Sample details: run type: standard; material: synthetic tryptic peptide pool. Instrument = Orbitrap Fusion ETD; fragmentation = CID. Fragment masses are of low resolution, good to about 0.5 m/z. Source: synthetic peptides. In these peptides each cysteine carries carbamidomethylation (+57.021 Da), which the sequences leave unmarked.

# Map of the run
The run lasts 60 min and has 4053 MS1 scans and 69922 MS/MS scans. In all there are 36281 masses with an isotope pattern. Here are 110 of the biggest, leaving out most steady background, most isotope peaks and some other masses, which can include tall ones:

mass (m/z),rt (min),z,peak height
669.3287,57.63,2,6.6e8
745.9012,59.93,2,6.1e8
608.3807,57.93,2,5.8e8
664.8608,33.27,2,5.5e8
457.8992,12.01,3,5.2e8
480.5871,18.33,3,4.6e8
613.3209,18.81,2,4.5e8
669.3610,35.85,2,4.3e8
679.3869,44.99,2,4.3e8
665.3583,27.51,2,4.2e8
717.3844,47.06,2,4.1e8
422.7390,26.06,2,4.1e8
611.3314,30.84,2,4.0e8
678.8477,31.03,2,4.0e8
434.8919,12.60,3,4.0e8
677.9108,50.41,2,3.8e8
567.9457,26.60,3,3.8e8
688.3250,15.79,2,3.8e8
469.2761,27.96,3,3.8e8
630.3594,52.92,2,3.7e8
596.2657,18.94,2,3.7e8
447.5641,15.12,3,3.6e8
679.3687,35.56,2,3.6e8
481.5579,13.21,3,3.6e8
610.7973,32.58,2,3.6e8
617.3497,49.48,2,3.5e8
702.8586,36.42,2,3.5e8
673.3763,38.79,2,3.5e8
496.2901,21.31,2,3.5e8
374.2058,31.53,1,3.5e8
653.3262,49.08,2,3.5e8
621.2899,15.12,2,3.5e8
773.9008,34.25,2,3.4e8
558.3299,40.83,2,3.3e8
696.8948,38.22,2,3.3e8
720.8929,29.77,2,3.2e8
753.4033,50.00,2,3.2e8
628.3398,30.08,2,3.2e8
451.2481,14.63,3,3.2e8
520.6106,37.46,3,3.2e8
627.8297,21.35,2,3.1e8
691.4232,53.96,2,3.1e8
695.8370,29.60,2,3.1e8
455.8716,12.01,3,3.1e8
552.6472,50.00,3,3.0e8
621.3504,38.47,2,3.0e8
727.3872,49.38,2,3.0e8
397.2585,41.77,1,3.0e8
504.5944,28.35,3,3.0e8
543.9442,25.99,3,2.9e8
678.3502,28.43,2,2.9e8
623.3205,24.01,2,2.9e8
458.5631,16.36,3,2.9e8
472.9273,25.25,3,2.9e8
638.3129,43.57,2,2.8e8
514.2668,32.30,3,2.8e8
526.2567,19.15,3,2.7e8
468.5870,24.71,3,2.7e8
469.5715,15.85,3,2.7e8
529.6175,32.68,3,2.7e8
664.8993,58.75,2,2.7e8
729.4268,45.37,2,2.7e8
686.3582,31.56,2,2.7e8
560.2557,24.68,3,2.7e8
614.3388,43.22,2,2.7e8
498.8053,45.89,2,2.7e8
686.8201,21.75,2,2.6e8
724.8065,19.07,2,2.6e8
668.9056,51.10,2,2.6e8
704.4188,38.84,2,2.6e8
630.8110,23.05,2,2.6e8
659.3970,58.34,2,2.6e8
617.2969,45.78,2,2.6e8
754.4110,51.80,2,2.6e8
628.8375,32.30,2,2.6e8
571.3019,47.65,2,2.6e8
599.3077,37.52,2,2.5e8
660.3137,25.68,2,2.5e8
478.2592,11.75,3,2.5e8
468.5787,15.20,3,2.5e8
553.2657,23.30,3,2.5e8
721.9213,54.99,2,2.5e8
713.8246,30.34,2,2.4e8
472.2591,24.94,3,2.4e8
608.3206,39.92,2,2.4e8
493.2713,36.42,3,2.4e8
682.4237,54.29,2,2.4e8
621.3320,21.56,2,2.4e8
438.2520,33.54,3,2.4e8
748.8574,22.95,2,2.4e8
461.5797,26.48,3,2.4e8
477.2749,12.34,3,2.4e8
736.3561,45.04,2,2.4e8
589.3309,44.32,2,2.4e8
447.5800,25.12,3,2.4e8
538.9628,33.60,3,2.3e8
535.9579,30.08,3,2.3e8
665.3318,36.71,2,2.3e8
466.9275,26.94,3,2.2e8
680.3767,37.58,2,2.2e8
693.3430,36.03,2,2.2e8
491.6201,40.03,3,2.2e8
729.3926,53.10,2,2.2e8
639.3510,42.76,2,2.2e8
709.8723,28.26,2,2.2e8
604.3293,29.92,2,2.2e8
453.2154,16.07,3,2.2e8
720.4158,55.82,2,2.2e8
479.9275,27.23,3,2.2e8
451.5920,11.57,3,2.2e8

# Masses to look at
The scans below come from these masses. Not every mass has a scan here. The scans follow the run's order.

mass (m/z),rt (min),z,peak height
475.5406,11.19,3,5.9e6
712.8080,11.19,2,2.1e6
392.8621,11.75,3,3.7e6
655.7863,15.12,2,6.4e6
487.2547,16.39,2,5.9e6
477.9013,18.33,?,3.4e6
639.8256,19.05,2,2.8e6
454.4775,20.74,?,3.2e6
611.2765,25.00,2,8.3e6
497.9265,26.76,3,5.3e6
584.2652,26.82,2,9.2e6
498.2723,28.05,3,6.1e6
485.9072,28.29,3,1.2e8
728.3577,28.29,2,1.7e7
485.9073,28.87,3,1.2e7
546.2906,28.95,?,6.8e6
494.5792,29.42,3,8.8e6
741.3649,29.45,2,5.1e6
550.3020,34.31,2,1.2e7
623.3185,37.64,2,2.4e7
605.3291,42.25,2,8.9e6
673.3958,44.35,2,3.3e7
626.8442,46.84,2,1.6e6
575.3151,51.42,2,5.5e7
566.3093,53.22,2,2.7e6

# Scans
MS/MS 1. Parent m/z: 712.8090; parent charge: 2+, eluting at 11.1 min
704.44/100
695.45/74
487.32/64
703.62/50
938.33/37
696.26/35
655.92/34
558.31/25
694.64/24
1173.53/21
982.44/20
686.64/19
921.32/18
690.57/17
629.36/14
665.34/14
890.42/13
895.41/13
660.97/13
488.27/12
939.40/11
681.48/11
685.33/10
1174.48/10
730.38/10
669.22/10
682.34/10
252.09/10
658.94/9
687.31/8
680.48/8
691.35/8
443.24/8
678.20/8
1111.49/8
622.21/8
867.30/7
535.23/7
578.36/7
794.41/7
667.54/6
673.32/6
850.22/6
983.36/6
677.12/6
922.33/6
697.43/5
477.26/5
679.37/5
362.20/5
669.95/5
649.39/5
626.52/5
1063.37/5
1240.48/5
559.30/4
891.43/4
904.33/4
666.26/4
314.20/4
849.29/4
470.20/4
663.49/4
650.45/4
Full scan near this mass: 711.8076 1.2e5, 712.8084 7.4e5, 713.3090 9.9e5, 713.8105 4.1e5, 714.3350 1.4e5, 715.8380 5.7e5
Annotation:
y3 +SQK	362.20
y4 +D	477.26
y5 +T	578.36
y6 +S	665.34
y7 +E	794.41
y8 +T	895.41
y9 +S	982.44
y10 +E	1111.49
y11 +E	1240.48
y12 2+ +P	669.22
b3 +SPE	314.20
b4 +E	443.24
b10	1063.37
prec-H2O 2+	703.62
y6 M+1	666.26
y9 M+1	983.36
Match: SPEESTESTDSQK, probability 0.99

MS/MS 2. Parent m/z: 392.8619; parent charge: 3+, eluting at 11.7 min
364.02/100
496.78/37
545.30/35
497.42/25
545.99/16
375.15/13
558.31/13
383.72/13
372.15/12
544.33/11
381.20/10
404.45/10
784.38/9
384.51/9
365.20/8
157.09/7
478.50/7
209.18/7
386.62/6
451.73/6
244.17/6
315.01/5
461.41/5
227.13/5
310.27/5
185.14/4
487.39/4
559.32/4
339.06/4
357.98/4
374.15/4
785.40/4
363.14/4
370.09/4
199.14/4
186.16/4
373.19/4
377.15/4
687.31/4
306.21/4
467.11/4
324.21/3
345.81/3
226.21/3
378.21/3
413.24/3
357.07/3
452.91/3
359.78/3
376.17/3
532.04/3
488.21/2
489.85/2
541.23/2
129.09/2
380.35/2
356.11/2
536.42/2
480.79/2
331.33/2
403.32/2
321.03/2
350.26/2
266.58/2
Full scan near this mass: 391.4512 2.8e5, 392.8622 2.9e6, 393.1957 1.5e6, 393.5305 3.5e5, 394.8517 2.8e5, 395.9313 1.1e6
Annotation:
y2 +PK	244.17
y4 +GA	372.15
y6 +AD	558.31
y7 +E	687.31
y8 +P	784.38
y10 2+ +AH	496.78
y11 2+ +P	545.30
y11 3+	364.02
b2 +SP	185.14
y2-NH3	227.13
y8-H2O 2+	383.72
b4-H2O	375.15
a2	157.09
y4 M+1	373.19
b4-H2O M+1	376.17
y6 M+1	559.32
y8 M+1	785.40
Match: SPAHPEADGAPK, probability 0.99

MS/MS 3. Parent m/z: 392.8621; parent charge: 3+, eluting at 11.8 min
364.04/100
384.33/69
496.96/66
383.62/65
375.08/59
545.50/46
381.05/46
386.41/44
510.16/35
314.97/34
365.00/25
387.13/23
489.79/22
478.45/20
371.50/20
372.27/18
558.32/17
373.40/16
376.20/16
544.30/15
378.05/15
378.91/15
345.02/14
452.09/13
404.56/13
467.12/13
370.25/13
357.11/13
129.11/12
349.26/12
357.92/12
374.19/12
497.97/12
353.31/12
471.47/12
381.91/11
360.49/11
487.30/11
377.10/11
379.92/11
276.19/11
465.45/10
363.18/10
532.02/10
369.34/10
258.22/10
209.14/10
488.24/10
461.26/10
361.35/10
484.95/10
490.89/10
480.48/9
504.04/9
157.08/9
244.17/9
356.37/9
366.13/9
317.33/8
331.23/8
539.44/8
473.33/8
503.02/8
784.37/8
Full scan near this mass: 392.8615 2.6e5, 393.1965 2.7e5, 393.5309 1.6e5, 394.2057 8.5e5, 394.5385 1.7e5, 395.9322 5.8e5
The same precursor as scan 2 and at about the same time. The peaks in common include scan 2's y2, y6, y8, y10 2+, y11 2+ and y11 3+.
Annotation:
y2 +PK	244.17
y3 +A	314.97
y5 +DG	487.30
y6 +A	558.32
y8 +PE	784.37
y9 2+ +H	461.26
y10 2+ +A	496.96
y11 2+ +P	545.50
y11 3+	364.04
b10 2+	467.12
b4-H2O	375.08
a2	157.08
b4-H2O M+1	376.20
Match: SPAHPEADGAPK, probability 0.99

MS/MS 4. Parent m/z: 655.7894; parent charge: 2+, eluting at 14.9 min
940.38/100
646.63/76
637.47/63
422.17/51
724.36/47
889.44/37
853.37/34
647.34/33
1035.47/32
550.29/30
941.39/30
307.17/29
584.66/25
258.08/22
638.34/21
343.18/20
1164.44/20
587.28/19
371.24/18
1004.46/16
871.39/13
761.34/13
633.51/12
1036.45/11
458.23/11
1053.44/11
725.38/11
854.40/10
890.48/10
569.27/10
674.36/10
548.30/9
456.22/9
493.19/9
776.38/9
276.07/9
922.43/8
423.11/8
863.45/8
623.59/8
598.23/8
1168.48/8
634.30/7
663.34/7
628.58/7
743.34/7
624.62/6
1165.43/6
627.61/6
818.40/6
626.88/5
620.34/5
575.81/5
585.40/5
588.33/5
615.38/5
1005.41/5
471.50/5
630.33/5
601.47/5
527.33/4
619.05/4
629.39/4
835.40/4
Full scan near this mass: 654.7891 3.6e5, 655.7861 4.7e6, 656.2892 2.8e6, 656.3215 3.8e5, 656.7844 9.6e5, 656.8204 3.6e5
Annotation:
y2 +CK	307.17
y3 +D	422.17
y4 +A	493.19
y5 +G	550.29
y6 +S	637.47
y7 +S	724.36
y8 +E	853.37
y9 +S	940.38
y10 +I	1053.44
y10 2+	527.33
y11 +D	1168.48
y11 2+	584.66
b3 +AAD	258.08
b4 +I	371.24
b5 +S	458.23
b6 +E	587.28
b7 +S	674.36
b8 +S	761.34
b9 +G	818.40
b10 +A	889.44
b11 +D	1004.46
b12 +C	1164.44
y8-H2O	835.40
y9-H2O	922.43
y11-H2O 2+	575.81
b6-H2O	569.27
b8-H2O	743.34
b10-H2O	871.39
a4	343.18
prec-H2O 2+	646.63
y3 M+1	423.11
b6 M+1	588.33
y6 M+1	638.34
y7 M+1	725.38
y8 M+1	854.40
b10 M+1	890.48
y9 M+1	941.39
b11 M+1	1005.41
b12 M+1	1165.43
Match: AADISESSGADCK, probability 0.90

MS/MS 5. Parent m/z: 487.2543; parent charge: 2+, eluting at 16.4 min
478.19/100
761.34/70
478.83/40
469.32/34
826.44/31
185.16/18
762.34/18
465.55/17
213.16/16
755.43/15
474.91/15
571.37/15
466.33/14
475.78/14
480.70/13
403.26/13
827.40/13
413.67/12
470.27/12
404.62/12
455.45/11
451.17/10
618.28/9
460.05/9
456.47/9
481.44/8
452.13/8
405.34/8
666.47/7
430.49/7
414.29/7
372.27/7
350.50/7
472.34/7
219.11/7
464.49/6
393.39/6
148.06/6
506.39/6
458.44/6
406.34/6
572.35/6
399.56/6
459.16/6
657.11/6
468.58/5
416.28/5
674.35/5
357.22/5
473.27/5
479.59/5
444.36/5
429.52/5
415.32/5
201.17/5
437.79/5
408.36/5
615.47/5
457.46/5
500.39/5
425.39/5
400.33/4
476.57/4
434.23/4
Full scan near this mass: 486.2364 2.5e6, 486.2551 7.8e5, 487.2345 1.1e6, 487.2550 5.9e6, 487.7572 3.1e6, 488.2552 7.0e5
Annotation:
y1 +E	148.06
y2 +A	219.11
y4 +PS	403.26
y6 +RD	674.35
y7 +S	761.34
y8 2+ +L	437.79
b2 +VL	213.16
b5 +SRD	571.37
b7 +PS	755.43
b8 +A	826.44
y2-H2O	201.17
a2	185.16
prec-H2O 2+	478.19
b5 M+1	572.35
y7 M+1	762.34
b8 M+1	827.40
Match: VLSRDPSAE, probability 0.99

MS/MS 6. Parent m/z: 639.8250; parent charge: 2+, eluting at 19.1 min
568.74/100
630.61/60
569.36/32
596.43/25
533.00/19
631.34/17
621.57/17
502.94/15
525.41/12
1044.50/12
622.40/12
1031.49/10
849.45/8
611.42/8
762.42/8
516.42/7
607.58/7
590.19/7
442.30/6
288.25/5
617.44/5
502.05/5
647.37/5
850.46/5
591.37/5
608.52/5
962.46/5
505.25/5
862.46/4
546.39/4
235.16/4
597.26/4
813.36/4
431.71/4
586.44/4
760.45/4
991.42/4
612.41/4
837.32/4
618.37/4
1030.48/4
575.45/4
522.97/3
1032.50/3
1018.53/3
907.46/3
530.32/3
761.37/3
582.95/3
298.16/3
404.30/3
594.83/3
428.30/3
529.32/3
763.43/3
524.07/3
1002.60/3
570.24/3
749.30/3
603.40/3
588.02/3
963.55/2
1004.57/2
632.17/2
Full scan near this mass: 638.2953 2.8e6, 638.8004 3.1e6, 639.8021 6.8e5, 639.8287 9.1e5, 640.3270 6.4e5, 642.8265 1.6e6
Annotation:
y5	516.42
y8 +NYN	907.46
y9 +H	1044.50
b2 +PH	235.16
b9	1018.53
y4-NH3	428.30
Match: PHHNYNAAINK, probability 0.85

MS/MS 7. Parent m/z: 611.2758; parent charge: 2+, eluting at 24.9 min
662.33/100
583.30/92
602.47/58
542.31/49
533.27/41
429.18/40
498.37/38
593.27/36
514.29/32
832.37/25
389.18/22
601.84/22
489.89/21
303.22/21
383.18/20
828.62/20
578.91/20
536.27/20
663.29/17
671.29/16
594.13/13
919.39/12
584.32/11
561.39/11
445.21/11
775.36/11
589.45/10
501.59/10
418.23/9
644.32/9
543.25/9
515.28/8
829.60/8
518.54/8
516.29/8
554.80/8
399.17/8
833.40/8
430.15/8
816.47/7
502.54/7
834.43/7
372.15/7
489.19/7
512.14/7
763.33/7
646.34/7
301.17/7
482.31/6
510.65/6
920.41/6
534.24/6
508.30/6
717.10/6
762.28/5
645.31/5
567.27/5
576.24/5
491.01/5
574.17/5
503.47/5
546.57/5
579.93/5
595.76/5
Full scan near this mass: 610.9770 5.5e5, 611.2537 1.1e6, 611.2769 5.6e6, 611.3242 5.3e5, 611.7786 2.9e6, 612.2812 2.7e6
Annotation:
y2 +QR	303.22
y3 +D	418.23
y4 +D	533.27
y5 +E	662.33
y6 +L	775.36
y7 +G	832.37
y8 2+ +Y	498.37
b8	919.39
y5-H2O	644.32
b3-H2O	372.15
b4-H2O	429.18
b5-H2O	542.31
b6-H2O	671.29
prec-H2O 2+	602.47
y4 M+1	534.24
b5-H2O M+1	543.25
y5 M+1	663.29
y7 M+1	833.40
b8 M+1	920.41
Match: EPYGLEDDQR, probability 0.99

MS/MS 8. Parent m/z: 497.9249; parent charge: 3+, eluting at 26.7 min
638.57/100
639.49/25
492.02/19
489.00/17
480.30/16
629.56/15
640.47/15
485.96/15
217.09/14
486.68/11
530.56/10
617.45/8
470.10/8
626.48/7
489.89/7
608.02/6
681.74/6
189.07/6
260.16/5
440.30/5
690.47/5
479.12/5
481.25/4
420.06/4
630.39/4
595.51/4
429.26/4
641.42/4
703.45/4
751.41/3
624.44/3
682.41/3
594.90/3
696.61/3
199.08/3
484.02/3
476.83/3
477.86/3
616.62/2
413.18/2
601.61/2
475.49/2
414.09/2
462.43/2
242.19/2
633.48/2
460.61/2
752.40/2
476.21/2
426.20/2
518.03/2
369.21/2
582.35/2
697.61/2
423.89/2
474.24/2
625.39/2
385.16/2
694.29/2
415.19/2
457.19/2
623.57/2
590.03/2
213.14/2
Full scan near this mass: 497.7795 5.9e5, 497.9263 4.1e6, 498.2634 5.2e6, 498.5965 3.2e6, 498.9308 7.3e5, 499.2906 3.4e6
Annotation: -
Match: unknown

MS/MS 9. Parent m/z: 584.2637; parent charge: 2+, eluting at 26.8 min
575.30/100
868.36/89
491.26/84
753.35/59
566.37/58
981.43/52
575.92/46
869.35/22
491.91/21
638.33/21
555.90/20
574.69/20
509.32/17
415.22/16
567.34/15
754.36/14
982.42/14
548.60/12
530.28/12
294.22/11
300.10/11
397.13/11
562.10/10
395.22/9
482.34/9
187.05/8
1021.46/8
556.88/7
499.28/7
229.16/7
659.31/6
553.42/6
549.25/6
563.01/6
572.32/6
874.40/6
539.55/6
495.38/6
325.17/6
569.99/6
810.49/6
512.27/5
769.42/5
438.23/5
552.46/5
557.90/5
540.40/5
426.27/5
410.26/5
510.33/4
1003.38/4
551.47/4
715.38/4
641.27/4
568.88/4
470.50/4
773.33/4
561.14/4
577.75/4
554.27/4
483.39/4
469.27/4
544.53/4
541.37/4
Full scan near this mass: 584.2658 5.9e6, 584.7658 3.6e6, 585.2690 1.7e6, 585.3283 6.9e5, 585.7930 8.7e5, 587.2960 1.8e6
Annotation:
y2 +FK	294.22
y3 +T	395.22
y4 +N	509.32
y5 +E	638.33
y6 +D	753.35
y7 +D	868.36
y8 +L	981.43
y8 2+	491.26
b2 +DA	187.05
b3 +L	300.10
b4 +D	415.22
b5 +D	530.28
b6 +E	659.31
b7 +N	773.33
b8 +T	874.40
b9 +F	1021.46
y8-H2O 2+	482.34
b4-H2O	397.13
b5-H2O	512.27
b6-H2O	641.27
b9-H2O	1003.38
prec-H2O 2+	575.30
y4 M+1	510.33
y6 M+1	754.36
y7 M+1	869.35
y8 M+1	982.42
Match: DALDDENTFK, probability 0.99

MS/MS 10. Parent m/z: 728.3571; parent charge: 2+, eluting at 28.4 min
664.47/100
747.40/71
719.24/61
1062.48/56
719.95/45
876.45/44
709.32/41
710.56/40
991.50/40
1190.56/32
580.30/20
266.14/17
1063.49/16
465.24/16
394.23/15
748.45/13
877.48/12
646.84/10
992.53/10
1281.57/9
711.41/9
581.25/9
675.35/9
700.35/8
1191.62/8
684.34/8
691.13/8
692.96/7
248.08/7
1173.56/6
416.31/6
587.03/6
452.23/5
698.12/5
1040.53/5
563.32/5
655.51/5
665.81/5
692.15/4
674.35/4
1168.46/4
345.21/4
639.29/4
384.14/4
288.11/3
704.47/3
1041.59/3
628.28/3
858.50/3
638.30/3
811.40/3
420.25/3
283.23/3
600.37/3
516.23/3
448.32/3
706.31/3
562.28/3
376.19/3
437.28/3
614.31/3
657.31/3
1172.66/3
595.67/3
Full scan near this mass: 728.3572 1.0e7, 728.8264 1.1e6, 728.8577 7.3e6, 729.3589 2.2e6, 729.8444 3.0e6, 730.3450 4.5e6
Annotation:
y2 +IR	288.11
y3 +Q	416.31
y6 +PSF	747.40
y7 +E	876.45
y8 +D	991.50
y9 +A	1062.48
y10 +Q	1190.56
y11 2+ +H	664.47
y12 2+ +G	692.96
b3 +AGH	266.14
b4 +Q	394.23
b5 +A	465.24
b6 +D	580.30
b7 +E	709.32
b10 +PSF	1040.53
b11 +Q	1168.46
b12 +I	1281.57
y7-H2O	858.50
y10-H2O	1172.66
y10-NH3	1173.56
b3-H2O	248.08
b4-H2O	376.19
b5-NH3	448.32
b6-H2O	562.28
a5	437.28
prec-H2O 2+	719.24
b6 M+1	581.25
y6 M+1	748.45
y7 M+1	877.48
y8 M+1	992.53
b10 M+1	1041.59
y9 M+1	1063.49
y10 M+1	1191.62
Match: AGHQADEPSFQIR, probability 0.99

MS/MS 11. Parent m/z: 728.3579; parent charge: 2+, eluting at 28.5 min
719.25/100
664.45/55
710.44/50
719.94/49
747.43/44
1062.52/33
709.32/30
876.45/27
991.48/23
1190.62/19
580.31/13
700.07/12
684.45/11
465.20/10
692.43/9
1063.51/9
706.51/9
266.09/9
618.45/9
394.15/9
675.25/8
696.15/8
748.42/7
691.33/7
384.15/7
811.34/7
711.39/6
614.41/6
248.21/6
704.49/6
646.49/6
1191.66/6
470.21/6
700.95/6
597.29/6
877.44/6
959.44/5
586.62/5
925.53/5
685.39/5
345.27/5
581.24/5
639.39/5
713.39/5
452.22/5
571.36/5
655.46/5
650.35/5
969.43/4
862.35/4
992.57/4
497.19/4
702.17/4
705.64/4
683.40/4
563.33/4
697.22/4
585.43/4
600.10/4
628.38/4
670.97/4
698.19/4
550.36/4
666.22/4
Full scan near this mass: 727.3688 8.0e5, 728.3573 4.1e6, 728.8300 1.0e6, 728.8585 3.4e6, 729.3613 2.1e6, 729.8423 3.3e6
Same precursor as scan 10 and at about the same time. Recurring here: that scan's b6, b7, y6, y7, y8, y9, y10 and y11 2+.
Annotation:
y4	563.33
y5 +S	650.35
y6 +P	747.43
y7 +E	876.45
y8 +D	991.48
y9 +A	1062.52
y10 +Q	1190.62
y11 2+ +H	664.45
b3 +AGH	266.09
b4 +Q	394.15
b5 +A	465.20
b6 +D	580.31
b7 +E	709.32
b3-H2O	248.21
b7-H2O	691.33
prec-H2O 2+	719.25
b6 M+1	581.24
y6 M+1	748.42
y7 M+1	877.44
y8 M+1	992.57
y9 M+1	1063.51
y10 M+1	1191.66
Match: AGHQADEPSFQIR, probability 0.99

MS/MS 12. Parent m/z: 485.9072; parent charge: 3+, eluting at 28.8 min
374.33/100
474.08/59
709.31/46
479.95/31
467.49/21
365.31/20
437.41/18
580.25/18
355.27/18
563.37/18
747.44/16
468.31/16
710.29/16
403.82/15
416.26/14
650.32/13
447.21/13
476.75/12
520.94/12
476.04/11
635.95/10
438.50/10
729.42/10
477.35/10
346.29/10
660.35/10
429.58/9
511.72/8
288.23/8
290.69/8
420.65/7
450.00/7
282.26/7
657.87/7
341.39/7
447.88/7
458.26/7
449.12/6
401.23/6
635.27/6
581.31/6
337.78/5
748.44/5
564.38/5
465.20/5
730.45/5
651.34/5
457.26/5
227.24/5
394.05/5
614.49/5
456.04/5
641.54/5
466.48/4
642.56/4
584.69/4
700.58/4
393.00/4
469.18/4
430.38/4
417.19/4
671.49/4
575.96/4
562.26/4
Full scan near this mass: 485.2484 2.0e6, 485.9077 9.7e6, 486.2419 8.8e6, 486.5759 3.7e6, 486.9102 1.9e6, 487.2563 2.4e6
Same neutral mass as scan 10, in a different charge state and at about the same time. Recurring here: that scan's b5, b6, b7, y2, y3 and y6.
Annotation:
y2 +IR	288.23
y3 +Q	416.26
y4 +F	563.37
y5 +S	650.32
y6 +P	747.44
y6 2+	374.33
b5	465.20
b6 +D	580.25
b6 2+	290.69
b7 +E	709.31
b7 2+	355.27
b8 2+ +P	403.82
b10 2+ +SF	520.94
y6-H2O	729.42
y6-H2O 2+	365.31
b6-H2O	562.26
b7-H2O 2+	346.29
b9 2+ or b5-H2O	447.21
prec-H2O 3+	479.95
y3 M+1	417.19
y4 M+1	564.38
b6 M+1	581.31
y5 M+1	651.34
b7 M+1	710.29
y6 M+1	748.44
Match: AGHQADEPSFQIR, probability 0.99

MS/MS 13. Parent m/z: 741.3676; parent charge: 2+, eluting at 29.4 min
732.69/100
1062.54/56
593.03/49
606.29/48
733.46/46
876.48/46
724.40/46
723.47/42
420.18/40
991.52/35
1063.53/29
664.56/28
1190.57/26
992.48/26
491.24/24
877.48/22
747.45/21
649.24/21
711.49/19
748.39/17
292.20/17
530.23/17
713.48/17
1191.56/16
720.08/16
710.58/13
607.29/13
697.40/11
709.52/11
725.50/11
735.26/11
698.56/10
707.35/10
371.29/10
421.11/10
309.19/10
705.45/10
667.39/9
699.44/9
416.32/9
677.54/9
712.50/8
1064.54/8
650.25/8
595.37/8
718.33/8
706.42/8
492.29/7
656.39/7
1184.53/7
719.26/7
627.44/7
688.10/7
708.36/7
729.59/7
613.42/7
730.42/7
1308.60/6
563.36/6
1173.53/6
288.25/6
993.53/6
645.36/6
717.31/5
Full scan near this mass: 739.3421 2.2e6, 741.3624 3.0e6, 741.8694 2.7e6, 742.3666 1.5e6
Relative to scan 11, this peptide measures about 26.02 Da heavier. The peaks in common include scan 11's y4, y6, y7, y8, y9, y10 and y11 2+. Shifted by that mass: that scan's b3 to 292.20, b4 to 420.18, b5 to 491.24, b6 to 606.29, b7 to 735.26.
Annotation:
y2 +IR	288.25
y3 +Q	416.32
y4 +F	563.36
y6 +PS	747.45
y7 +E	876.48
y8 +D	991.52
y9 +A	1062.54
y10 +Q	1190.57
y11 2+ +H	664.56
b3 +[Delta:H(2)C(2)]-AGH	292.20
b4 +Q	420.18
b5 +A	491.24
b6 +D	606.29
b7 +E	735.26
y10-NH3	1173.53
b7-H2O	717.31
b7-NH3	718.33
a7	707.35
prec-H2O 2+	732.69
b4 M+1	421.11
b5 M+1	492.29
b6 M+1	607.29
y7 M+1	877.48
y8 M+1	992.48
y9 M+1	1063.53
y10 M+1	1191.56
Match: [Delta:H(2)C(2)]-AGHQADEPSFQIR, probability 0.80

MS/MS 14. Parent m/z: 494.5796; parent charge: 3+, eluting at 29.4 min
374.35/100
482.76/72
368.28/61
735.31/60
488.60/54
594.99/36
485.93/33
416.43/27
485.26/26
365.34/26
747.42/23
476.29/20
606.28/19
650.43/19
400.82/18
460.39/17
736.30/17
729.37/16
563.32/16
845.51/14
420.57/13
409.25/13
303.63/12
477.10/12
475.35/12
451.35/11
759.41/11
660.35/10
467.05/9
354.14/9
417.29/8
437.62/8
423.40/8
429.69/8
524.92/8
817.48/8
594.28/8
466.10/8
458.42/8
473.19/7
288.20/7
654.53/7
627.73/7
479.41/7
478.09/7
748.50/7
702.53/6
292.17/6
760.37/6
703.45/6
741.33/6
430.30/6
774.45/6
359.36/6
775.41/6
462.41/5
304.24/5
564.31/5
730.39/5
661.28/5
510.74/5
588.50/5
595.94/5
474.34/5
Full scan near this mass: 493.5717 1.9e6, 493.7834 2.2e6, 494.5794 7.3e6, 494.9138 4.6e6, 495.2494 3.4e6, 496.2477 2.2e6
Compared with scan 11, this peptide measures about 26.02 Da heavier. Shared peaks include scan 11's y4, y5 and y6. Shifted by that mass: scan 11's b3 to 292.17, b6 to 606.28, b7 to 735.31.
Annotation:
y2 +IR	288.20
y4 +FQ	563.32
y5 +S	650.43
y6 +P	747.42
y6 2+	374.35
b3 +[Delta:H(2)C(2)]-AGH	292.17
b6 +QAD	606.28
b6 2+	303.63
b7 +E	735.31
b7 2+	368.28
b9 2+ +PS	460.39
y6-H2O	729.37
y6-H2O 2+	365.34
b9-H2O 2+	451.35
prec-H2O 3+	488.60
y4 M+1	564.31
b7 M+1	736.30
y6 M+1	748.50
Match: [Delta:H(2)C(2)]-AGHQADEPSFQIR, probability 0.80

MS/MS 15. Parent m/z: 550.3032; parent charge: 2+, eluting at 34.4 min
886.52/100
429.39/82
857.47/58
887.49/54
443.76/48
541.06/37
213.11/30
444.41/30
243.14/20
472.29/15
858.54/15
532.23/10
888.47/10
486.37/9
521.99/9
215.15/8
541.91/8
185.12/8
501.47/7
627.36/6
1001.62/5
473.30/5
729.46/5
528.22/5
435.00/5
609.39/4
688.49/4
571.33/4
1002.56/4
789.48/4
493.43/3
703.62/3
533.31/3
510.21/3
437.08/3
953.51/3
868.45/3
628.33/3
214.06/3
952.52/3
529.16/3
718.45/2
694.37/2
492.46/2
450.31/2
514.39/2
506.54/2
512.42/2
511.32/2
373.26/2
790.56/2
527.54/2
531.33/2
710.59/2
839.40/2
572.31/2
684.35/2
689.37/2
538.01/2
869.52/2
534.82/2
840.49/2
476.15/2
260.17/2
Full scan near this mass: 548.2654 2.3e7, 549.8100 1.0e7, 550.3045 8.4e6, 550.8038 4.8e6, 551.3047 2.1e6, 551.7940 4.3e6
Annotation: -
Match: no reliable match

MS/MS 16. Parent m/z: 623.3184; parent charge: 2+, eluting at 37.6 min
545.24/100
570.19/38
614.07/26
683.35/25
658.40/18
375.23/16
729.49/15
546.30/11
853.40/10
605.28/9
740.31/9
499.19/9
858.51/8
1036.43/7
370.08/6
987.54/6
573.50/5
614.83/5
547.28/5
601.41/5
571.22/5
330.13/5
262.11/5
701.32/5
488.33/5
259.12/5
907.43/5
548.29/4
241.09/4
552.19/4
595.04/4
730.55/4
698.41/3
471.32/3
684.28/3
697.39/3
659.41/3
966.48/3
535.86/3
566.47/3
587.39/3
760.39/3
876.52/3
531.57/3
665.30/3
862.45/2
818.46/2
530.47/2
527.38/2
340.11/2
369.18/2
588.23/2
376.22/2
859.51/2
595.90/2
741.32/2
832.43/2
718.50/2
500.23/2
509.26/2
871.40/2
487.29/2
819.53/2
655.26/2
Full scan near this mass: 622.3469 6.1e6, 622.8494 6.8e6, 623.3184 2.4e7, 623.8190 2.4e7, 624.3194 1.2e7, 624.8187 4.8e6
Annotation:
y2 +DK	262.11
y3 +L	375.23
y4 +L	488.33
y5 +G	545.24
y6 +I	658.40
y7 +A	729.49
y8 +E	858.51
y9 +E	987.54
b2 +EE	259.12
b5 +EEA	588.23
b6 +I	701.32
b8 +GL	871.40
y4-NH3	471.32
y5-H2O	527.38
b2-H2O	241.09
b3-H2O	370.08
b4-H2O	499.19
b5-H2O	570.19
b6-H2O	683.35
b7-H2O	740.31
b8-H2O	853.40
b9-H2O	966.48
prec-H2O 2+	614.07
y3 M+1	376.22
b4-H2O M+1	500.23
y5 M+1	546.30
b5-H2O M+1	571.22
y6 M+1	659.41
b6-H2O M+1	684.28
y7 M+1	730.55
y8 M+1	859.51
Match: EEEEAIGLLDK, probability 0.99

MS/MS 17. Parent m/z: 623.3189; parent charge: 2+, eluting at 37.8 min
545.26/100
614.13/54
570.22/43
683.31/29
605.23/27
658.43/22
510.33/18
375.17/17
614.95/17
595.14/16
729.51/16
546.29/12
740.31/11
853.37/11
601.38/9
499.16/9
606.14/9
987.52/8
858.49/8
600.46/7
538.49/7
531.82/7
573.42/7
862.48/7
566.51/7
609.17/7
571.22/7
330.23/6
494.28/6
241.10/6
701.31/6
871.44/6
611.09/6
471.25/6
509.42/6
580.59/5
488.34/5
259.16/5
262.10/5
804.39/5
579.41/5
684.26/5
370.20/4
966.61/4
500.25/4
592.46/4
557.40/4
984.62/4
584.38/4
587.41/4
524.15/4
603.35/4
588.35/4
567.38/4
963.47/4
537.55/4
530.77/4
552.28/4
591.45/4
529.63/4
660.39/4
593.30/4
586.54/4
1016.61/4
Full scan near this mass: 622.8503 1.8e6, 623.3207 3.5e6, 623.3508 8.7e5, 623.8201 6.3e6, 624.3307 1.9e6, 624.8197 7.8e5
Same precursor as scan 16 and at about the same time. Shared peaks include scan 16's y2, y3, y4, y5, y6, y7, y8 and y9.
Annotation:
y2 +DK	262.10
y3 +L	375.17
y4 +L	488.34
y5 +G	545.26
y6 +I	658.43
y7 +A	729.51
y8 +E	858.49
y9 +E	987.52
y9 2+	494.28
b2 +EE	259.16
b6	701.31
b8 +GL	871.44
b9 +L	984.62
y4-NH3	471.25
b2-H2O	241.10
b3-H2O	370.20
b4-H2O	499.16
b5-H2O	570.22
b6-H2O	683.31
b7-H2O	740.31
b8-H2O	853.37
prec-H2O 2+	614.13
y5 M+1	546.29
b5-H2O M+1	571.22
b6-H2O M+1	684.26
Match: EEEEAIGLLDK, probability 0.99

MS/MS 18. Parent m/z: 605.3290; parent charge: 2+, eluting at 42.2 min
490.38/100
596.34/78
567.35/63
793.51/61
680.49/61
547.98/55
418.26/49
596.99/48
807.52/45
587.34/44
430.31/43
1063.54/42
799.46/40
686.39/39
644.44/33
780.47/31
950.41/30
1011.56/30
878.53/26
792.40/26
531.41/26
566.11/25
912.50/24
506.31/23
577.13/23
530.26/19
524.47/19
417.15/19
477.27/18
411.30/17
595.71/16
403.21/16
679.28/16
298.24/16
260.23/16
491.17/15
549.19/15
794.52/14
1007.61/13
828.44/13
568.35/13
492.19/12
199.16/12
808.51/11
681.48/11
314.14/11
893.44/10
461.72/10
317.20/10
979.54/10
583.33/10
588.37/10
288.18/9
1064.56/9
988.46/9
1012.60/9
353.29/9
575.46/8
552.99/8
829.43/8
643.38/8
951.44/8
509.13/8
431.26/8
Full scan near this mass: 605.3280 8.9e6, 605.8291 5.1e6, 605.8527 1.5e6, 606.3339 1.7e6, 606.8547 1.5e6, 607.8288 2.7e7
Annotation:
y2 +LK	260.23
y4 +GI	430.31
y5 +H	567.35
y6 +L	680.49
y7 +L	793.51
y9 +GE	979.54
y9 2+	490.38
y10 2+ +D	547.98
b3 +DDG	288.18
b4 +E	417.15
b5 +L	530.26
b6 +L	643.38
b7 +H	780.47
b9 +GI	950.41
b10 +L	1063.54
prec-H2O 2+	596.34
y4 M+1	431.26
y5 M+1	568.35
y6 M+1	681.48
y7 M+1	794.52
b9 M+1	951.44
b10 M+1	1064.56
Match: DDGELLHGILK, probability 0.99

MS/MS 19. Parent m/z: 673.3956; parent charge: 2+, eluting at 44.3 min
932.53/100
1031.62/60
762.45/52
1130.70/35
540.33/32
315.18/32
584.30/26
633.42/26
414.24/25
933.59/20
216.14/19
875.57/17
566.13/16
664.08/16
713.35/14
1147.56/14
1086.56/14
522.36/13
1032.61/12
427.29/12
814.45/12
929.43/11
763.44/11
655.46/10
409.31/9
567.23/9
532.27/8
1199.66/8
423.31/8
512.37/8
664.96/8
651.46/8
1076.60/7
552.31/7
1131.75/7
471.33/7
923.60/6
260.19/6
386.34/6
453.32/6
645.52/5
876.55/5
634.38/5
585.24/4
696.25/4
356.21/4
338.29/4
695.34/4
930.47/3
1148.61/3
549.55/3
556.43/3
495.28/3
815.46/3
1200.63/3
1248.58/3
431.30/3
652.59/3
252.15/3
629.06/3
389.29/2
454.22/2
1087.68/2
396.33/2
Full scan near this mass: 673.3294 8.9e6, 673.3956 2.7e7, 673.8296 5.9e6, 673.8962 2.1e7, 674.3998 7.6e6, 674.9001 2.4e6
Annotation:
y2 +IK	260.19
y3 +Y	423.31
y5 +PL	633.42
y6 +E	762.45
y7 +I	875.57
y8 +G	932.53
y9 +V	1031.62
y10 +V	1130.70
y10 2+	566.13
b2 +SQ	216.14
b3 +V	315.18
b4 +V	414.24
b5 +G	471.33
b6 +I	584.30
b7 +E	713.35
b9 +PL	923.60
b10 +Y	1086.56
b11 +I	1199.66
b4-H2O	396.33
b5-H2O	453.32
b7-H2O	695.34
a4	386.34
a6	556.43
b6 M+1	585.24
y5 M+1	634.38
y6 M+1	763.44
y7 M+1	876.55
y8 M+1	933.59
y9 M+1	1032.61
b10 M+1	1087.68
y10 M+1	1131.75
b11 M+1	1200.63
Match: SQVVGIEPLYIK, probability 0.99

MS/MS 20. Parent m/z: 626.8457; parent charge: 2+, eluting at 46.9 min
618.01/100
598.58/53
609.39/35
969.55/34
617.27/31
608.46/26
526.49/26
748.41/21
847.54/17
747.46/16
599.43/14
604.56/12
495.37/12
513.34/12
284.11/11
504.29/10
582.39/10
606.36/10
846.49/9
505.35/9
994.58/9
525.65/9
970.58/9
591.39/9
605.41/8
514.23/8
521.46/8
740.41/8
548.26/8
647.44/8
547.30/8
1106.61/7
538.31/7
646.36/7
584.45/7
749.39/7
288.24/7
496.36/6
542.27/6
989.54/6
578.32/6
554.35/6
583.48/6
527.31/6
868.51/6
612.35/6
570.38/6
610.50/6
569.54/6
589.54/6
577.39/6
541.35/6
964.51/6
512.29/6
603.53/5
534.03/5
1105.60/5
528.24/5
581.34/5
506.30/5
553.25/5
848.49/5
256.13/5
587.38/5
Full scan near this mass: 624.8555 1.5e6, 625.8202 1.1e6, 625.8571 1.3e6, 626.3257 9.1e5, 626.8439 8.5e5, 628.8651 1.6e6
Annotation:
y5	577.39
y6 +Y	740.41
y7 +Q	868.51
y8 +T	969.55
y9 2+ +W	578.32
b2 +PW	284.11
b4 +TQ	513.34
b6 +YA	747.46
b9 +IFV	1106.61
b4-H2O	495.37
b8-H2O	989.54
a2	256.13
prec-H2O 2+	618.01
y8 M+1	970.58
Match: PWTQYAIFVK, probability 0.99

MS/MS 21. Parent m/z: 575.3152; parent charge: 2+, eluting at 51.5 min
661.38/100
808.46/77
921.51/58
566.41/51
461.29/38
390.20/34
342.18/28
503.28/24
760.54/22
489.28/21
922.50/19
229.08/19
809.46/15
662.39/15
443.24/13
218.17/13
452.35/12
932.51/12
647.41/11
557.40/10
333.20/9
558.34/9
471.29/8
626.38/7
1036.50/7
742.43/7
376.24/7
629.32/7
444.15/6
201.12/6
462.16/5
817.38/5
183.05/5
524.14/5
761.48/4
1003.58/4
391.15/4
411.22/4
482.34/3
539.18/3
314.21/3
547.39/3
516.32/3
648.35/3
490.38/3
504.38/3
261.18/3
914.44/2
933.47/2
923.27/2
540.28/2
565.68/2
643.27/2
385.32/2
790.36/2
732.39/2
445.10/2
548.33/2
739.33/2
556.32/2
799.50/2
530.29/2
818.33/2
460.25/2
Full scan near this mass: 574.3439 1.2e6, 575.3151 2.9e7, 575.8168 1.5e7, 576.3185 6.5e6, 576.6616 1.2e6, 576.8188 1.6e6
Annotation:
y2 +AK	218.17
y3 +D	333.20
y4 +G	390.20
y5 +L	503.28
y7 +SA	661.38
y8 +F	808.46
y9 +L	921.51
y10 +D	1036.50
b2 +LD	229.08
b3 +L	342.18
b4 +F	489.28
b6 +SA	647.41
b7 +L	760.54
b8 +G	817.38
b9 +D	932.51
b10 +A	1003.58
y6-H2O	556.32
y6-NH3	557.40
y7-H2O	643.27
y8-H2O	790.36
y9-H2O 2+	452.35
b4-H2O	471.29
b6-H2O	629.32
b7-H2O	742.43
b8-H2O	799.50
b9-H2O	914.44
a3	314.21
a7	732.39
y9 2+ or a4	461.29
prec-H2O 2+	566.41
y4 M+1	391.15
b4 M+1	490.38
y5 M+1	504.38
b6 M+1	648.35
y7 M+1	662.39
b7 M+1	761.48
y8 M+1	809.46
b8 M+1	818.33
y9 M+1	922.50
b9 M+1	933.47
Match: LDLFSALGDAK, probability 0.99

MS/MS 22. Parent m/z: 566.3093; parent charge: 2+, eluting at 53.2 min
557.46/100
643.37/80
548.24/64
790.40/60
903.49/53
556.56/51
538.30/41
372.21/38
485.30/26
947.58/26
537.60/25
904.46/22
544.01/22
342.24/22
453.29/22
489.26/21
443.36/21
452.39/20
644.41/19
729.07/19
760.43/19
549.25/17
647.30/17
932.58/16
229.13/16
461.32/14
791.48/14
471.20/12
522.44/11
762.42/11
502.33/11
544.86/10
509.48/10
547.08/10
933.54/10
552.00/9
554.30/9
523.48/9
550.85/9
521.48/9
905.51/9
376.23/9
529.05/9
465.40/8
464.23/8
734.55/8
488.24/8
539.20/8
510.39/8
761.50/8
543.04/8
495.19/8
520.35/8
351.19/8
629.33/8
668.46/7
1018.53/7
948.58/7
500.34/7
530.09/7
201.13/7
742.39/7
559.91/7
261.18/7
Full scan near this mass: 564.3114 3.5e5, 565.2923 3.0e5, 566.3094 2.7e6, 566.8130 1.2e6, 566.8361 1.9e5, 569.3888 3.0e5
Relative to scan 21, the neutral mass is about 18.01 Da lighter. The peaks in common include that scan's b2, b3, b4, b6 and b7. Moved by the same mass: that scan's y4 to 372.21, y5 to 485.30, y7 to 643.37, y8 to 790.40, y9 to 903.49.
Annotation:
y4	372.21
y5 +L	485.30
y7 +SA	643.37
y8 +F	790.40
y9 +L	903.49
y9 2+	452.39
y10 +D	1018.53
b2 +LD	229.13
b3 +L	342.24
b4 +F	489.26
b6 +SA	647.30
b7 +L	760.43
b4-H2O	471.20
b6-H2O	629.33
b7-H2O	742.39
a4	461.32
prec-H2O 2+	557.46
y7 M+1	644.41
b7 M+1	761.50
y8 M+1	791.48
y9 M+1	904.46
Match: LDLFSALGD[Dehydrated]AK, probability 0.80

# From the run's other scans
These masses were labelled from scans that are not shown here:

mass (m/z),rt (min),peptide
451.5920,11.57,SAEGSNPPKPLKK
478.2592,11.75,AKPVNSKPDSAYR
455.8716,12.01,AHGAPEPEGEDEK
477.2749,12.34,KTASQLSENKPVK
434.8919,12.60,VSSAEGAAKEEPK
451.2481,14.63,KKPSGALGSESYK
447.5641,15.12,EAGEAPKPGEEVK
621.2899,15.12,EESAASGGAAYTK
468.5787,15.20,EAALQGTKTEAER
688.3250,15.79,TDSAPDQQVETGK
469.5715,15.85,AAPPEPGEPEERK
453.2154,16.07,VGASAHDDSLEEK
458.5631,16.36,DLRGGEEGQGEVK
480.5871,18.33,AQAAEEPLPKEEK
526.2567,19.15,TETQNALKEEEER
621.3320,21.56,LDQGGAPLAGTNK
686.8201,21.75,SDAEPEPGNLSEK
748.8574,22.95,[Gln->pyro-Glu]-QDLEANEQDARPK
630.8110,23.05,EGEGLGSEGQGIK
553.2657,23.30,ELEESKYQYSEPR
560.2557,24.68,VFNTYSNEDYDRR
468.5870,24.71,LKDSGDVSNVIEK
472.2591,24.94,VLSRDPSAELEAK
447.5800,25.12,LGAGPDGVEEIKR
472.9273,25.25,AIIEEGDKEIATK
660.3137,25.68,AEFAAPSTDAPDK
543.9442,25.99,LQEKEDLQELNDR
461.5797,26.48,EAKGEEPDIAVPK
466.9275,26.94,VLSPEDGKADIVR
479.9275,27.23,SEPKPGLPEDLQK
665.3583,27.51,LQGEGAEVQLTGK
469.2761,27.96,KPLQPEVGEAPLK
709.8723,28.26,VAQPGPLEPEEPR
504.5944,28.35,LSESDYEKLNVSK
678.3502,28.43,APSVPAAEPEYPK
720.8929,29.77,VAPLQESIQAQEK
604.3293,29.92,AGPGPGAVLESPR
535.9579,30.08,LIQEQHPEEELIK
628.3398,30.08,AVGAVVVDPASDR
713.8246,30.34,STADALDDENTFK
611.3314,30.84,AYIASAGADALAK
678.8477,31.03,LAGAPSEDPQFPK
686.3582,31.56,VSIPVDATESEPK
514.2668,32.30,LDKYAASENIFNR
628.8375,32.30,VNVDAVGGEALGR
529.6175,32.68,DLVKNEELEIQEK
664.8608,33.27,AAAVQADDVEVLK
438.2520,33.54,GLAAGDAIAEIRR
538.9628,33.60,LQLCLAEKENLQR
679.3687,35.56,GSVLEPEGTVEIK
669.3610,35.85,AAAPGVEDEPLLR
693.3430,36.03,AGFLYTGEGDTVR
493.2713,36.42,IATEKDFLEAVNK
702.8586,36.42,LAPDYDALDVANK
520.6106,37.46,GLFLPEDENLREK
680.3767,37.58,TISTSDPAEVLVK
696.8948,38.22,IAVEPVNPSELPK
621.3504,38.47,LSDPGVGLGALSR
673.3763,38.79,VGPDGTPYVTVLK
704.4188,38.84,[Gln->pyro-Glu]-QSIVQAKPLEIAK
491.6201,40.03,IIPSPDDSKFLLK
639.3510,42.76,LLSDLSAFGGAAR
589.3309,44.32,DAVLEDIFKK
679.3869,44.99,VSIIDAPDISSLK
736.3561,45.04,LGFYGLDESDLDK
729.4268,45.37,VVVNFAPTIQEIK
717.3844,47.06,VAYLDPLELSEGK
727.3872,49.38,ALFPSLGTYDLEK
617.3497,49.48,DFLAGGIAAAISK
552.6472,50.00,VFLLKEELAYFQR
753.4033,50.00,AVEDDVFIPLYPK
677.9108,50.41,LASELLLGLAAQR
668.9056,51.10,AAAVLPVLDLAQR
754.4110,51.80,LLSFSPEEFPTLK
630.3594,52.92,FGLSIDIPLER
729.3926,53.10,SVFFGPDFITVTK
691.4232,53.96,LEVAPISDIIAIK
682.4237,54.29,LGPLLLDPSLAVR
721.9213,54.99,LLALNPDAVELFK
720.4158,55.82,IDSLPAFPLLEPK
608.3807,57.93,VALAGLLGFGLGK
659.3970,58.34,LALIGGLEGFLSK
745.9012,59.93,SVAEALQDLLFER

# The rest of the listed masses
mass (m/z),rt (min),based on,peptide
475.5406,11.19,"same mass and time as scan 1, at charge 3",SPEESTESTDSQK
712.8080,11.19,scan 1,SPEESTESTDSQK
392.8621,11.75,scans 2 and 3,SPAHPEADGAPK
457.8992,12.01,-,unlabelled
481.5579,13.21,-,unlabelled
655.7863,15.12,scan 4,AADISESSGADCK
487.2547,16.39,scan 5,VLSRDPSAE
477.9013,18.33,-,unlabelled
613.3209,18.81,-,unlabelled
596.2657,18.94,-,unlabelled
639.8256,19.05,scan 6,PHHNYNAAINK
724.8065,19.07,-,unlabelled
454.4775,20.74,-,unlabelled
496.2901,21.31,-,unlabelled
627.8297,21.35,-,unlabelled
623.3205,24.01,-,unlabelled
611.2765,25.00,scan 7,EPYGLEDDQR
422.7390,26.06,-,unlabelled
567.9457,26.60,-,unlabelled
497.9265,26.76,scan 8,unlabelled
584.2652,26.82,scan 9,DALDDENTFK
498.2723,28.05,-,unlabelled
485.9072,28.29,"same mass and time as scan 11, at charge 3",AGHQADEPSFQIR
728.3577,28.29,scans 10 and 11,AGHQADEPSFQIR
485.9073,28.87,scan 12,AGHQADEPSFQIR
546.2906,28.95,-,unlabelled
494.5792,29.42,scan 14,[Delta:H(2)C(2)]-AGHQADEPSFQIR (uncertain)
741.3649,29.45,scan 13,[Delta:H(2)C(2)]-AGHQADEPSFQIR (uncertain)
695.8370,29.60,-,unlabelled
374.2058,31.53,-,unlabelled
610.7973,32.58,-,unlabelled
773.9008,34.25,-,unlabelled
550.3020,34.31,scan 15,unlabelled
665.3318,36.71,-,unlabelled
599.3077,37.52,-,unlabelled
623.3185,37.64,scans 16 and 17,EEEEAIGLLDK
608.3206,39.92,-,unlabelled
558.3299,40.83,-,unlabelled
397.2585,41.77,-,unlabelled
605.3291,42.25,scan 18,DDGELLHGILK
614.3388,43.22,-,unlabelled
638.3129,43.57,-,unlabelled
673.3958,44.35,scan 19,SQVVGIEPLYIK
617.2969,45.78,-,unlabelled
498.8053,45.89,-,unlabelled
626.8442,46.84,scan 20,PWTQYAIFVK
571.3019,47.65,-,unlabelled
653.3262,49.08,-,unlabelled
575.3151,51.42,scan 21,LDLFSALGDAK
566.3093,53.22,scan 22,LDLFSALGD[Dehydrated]AK (uncertain)
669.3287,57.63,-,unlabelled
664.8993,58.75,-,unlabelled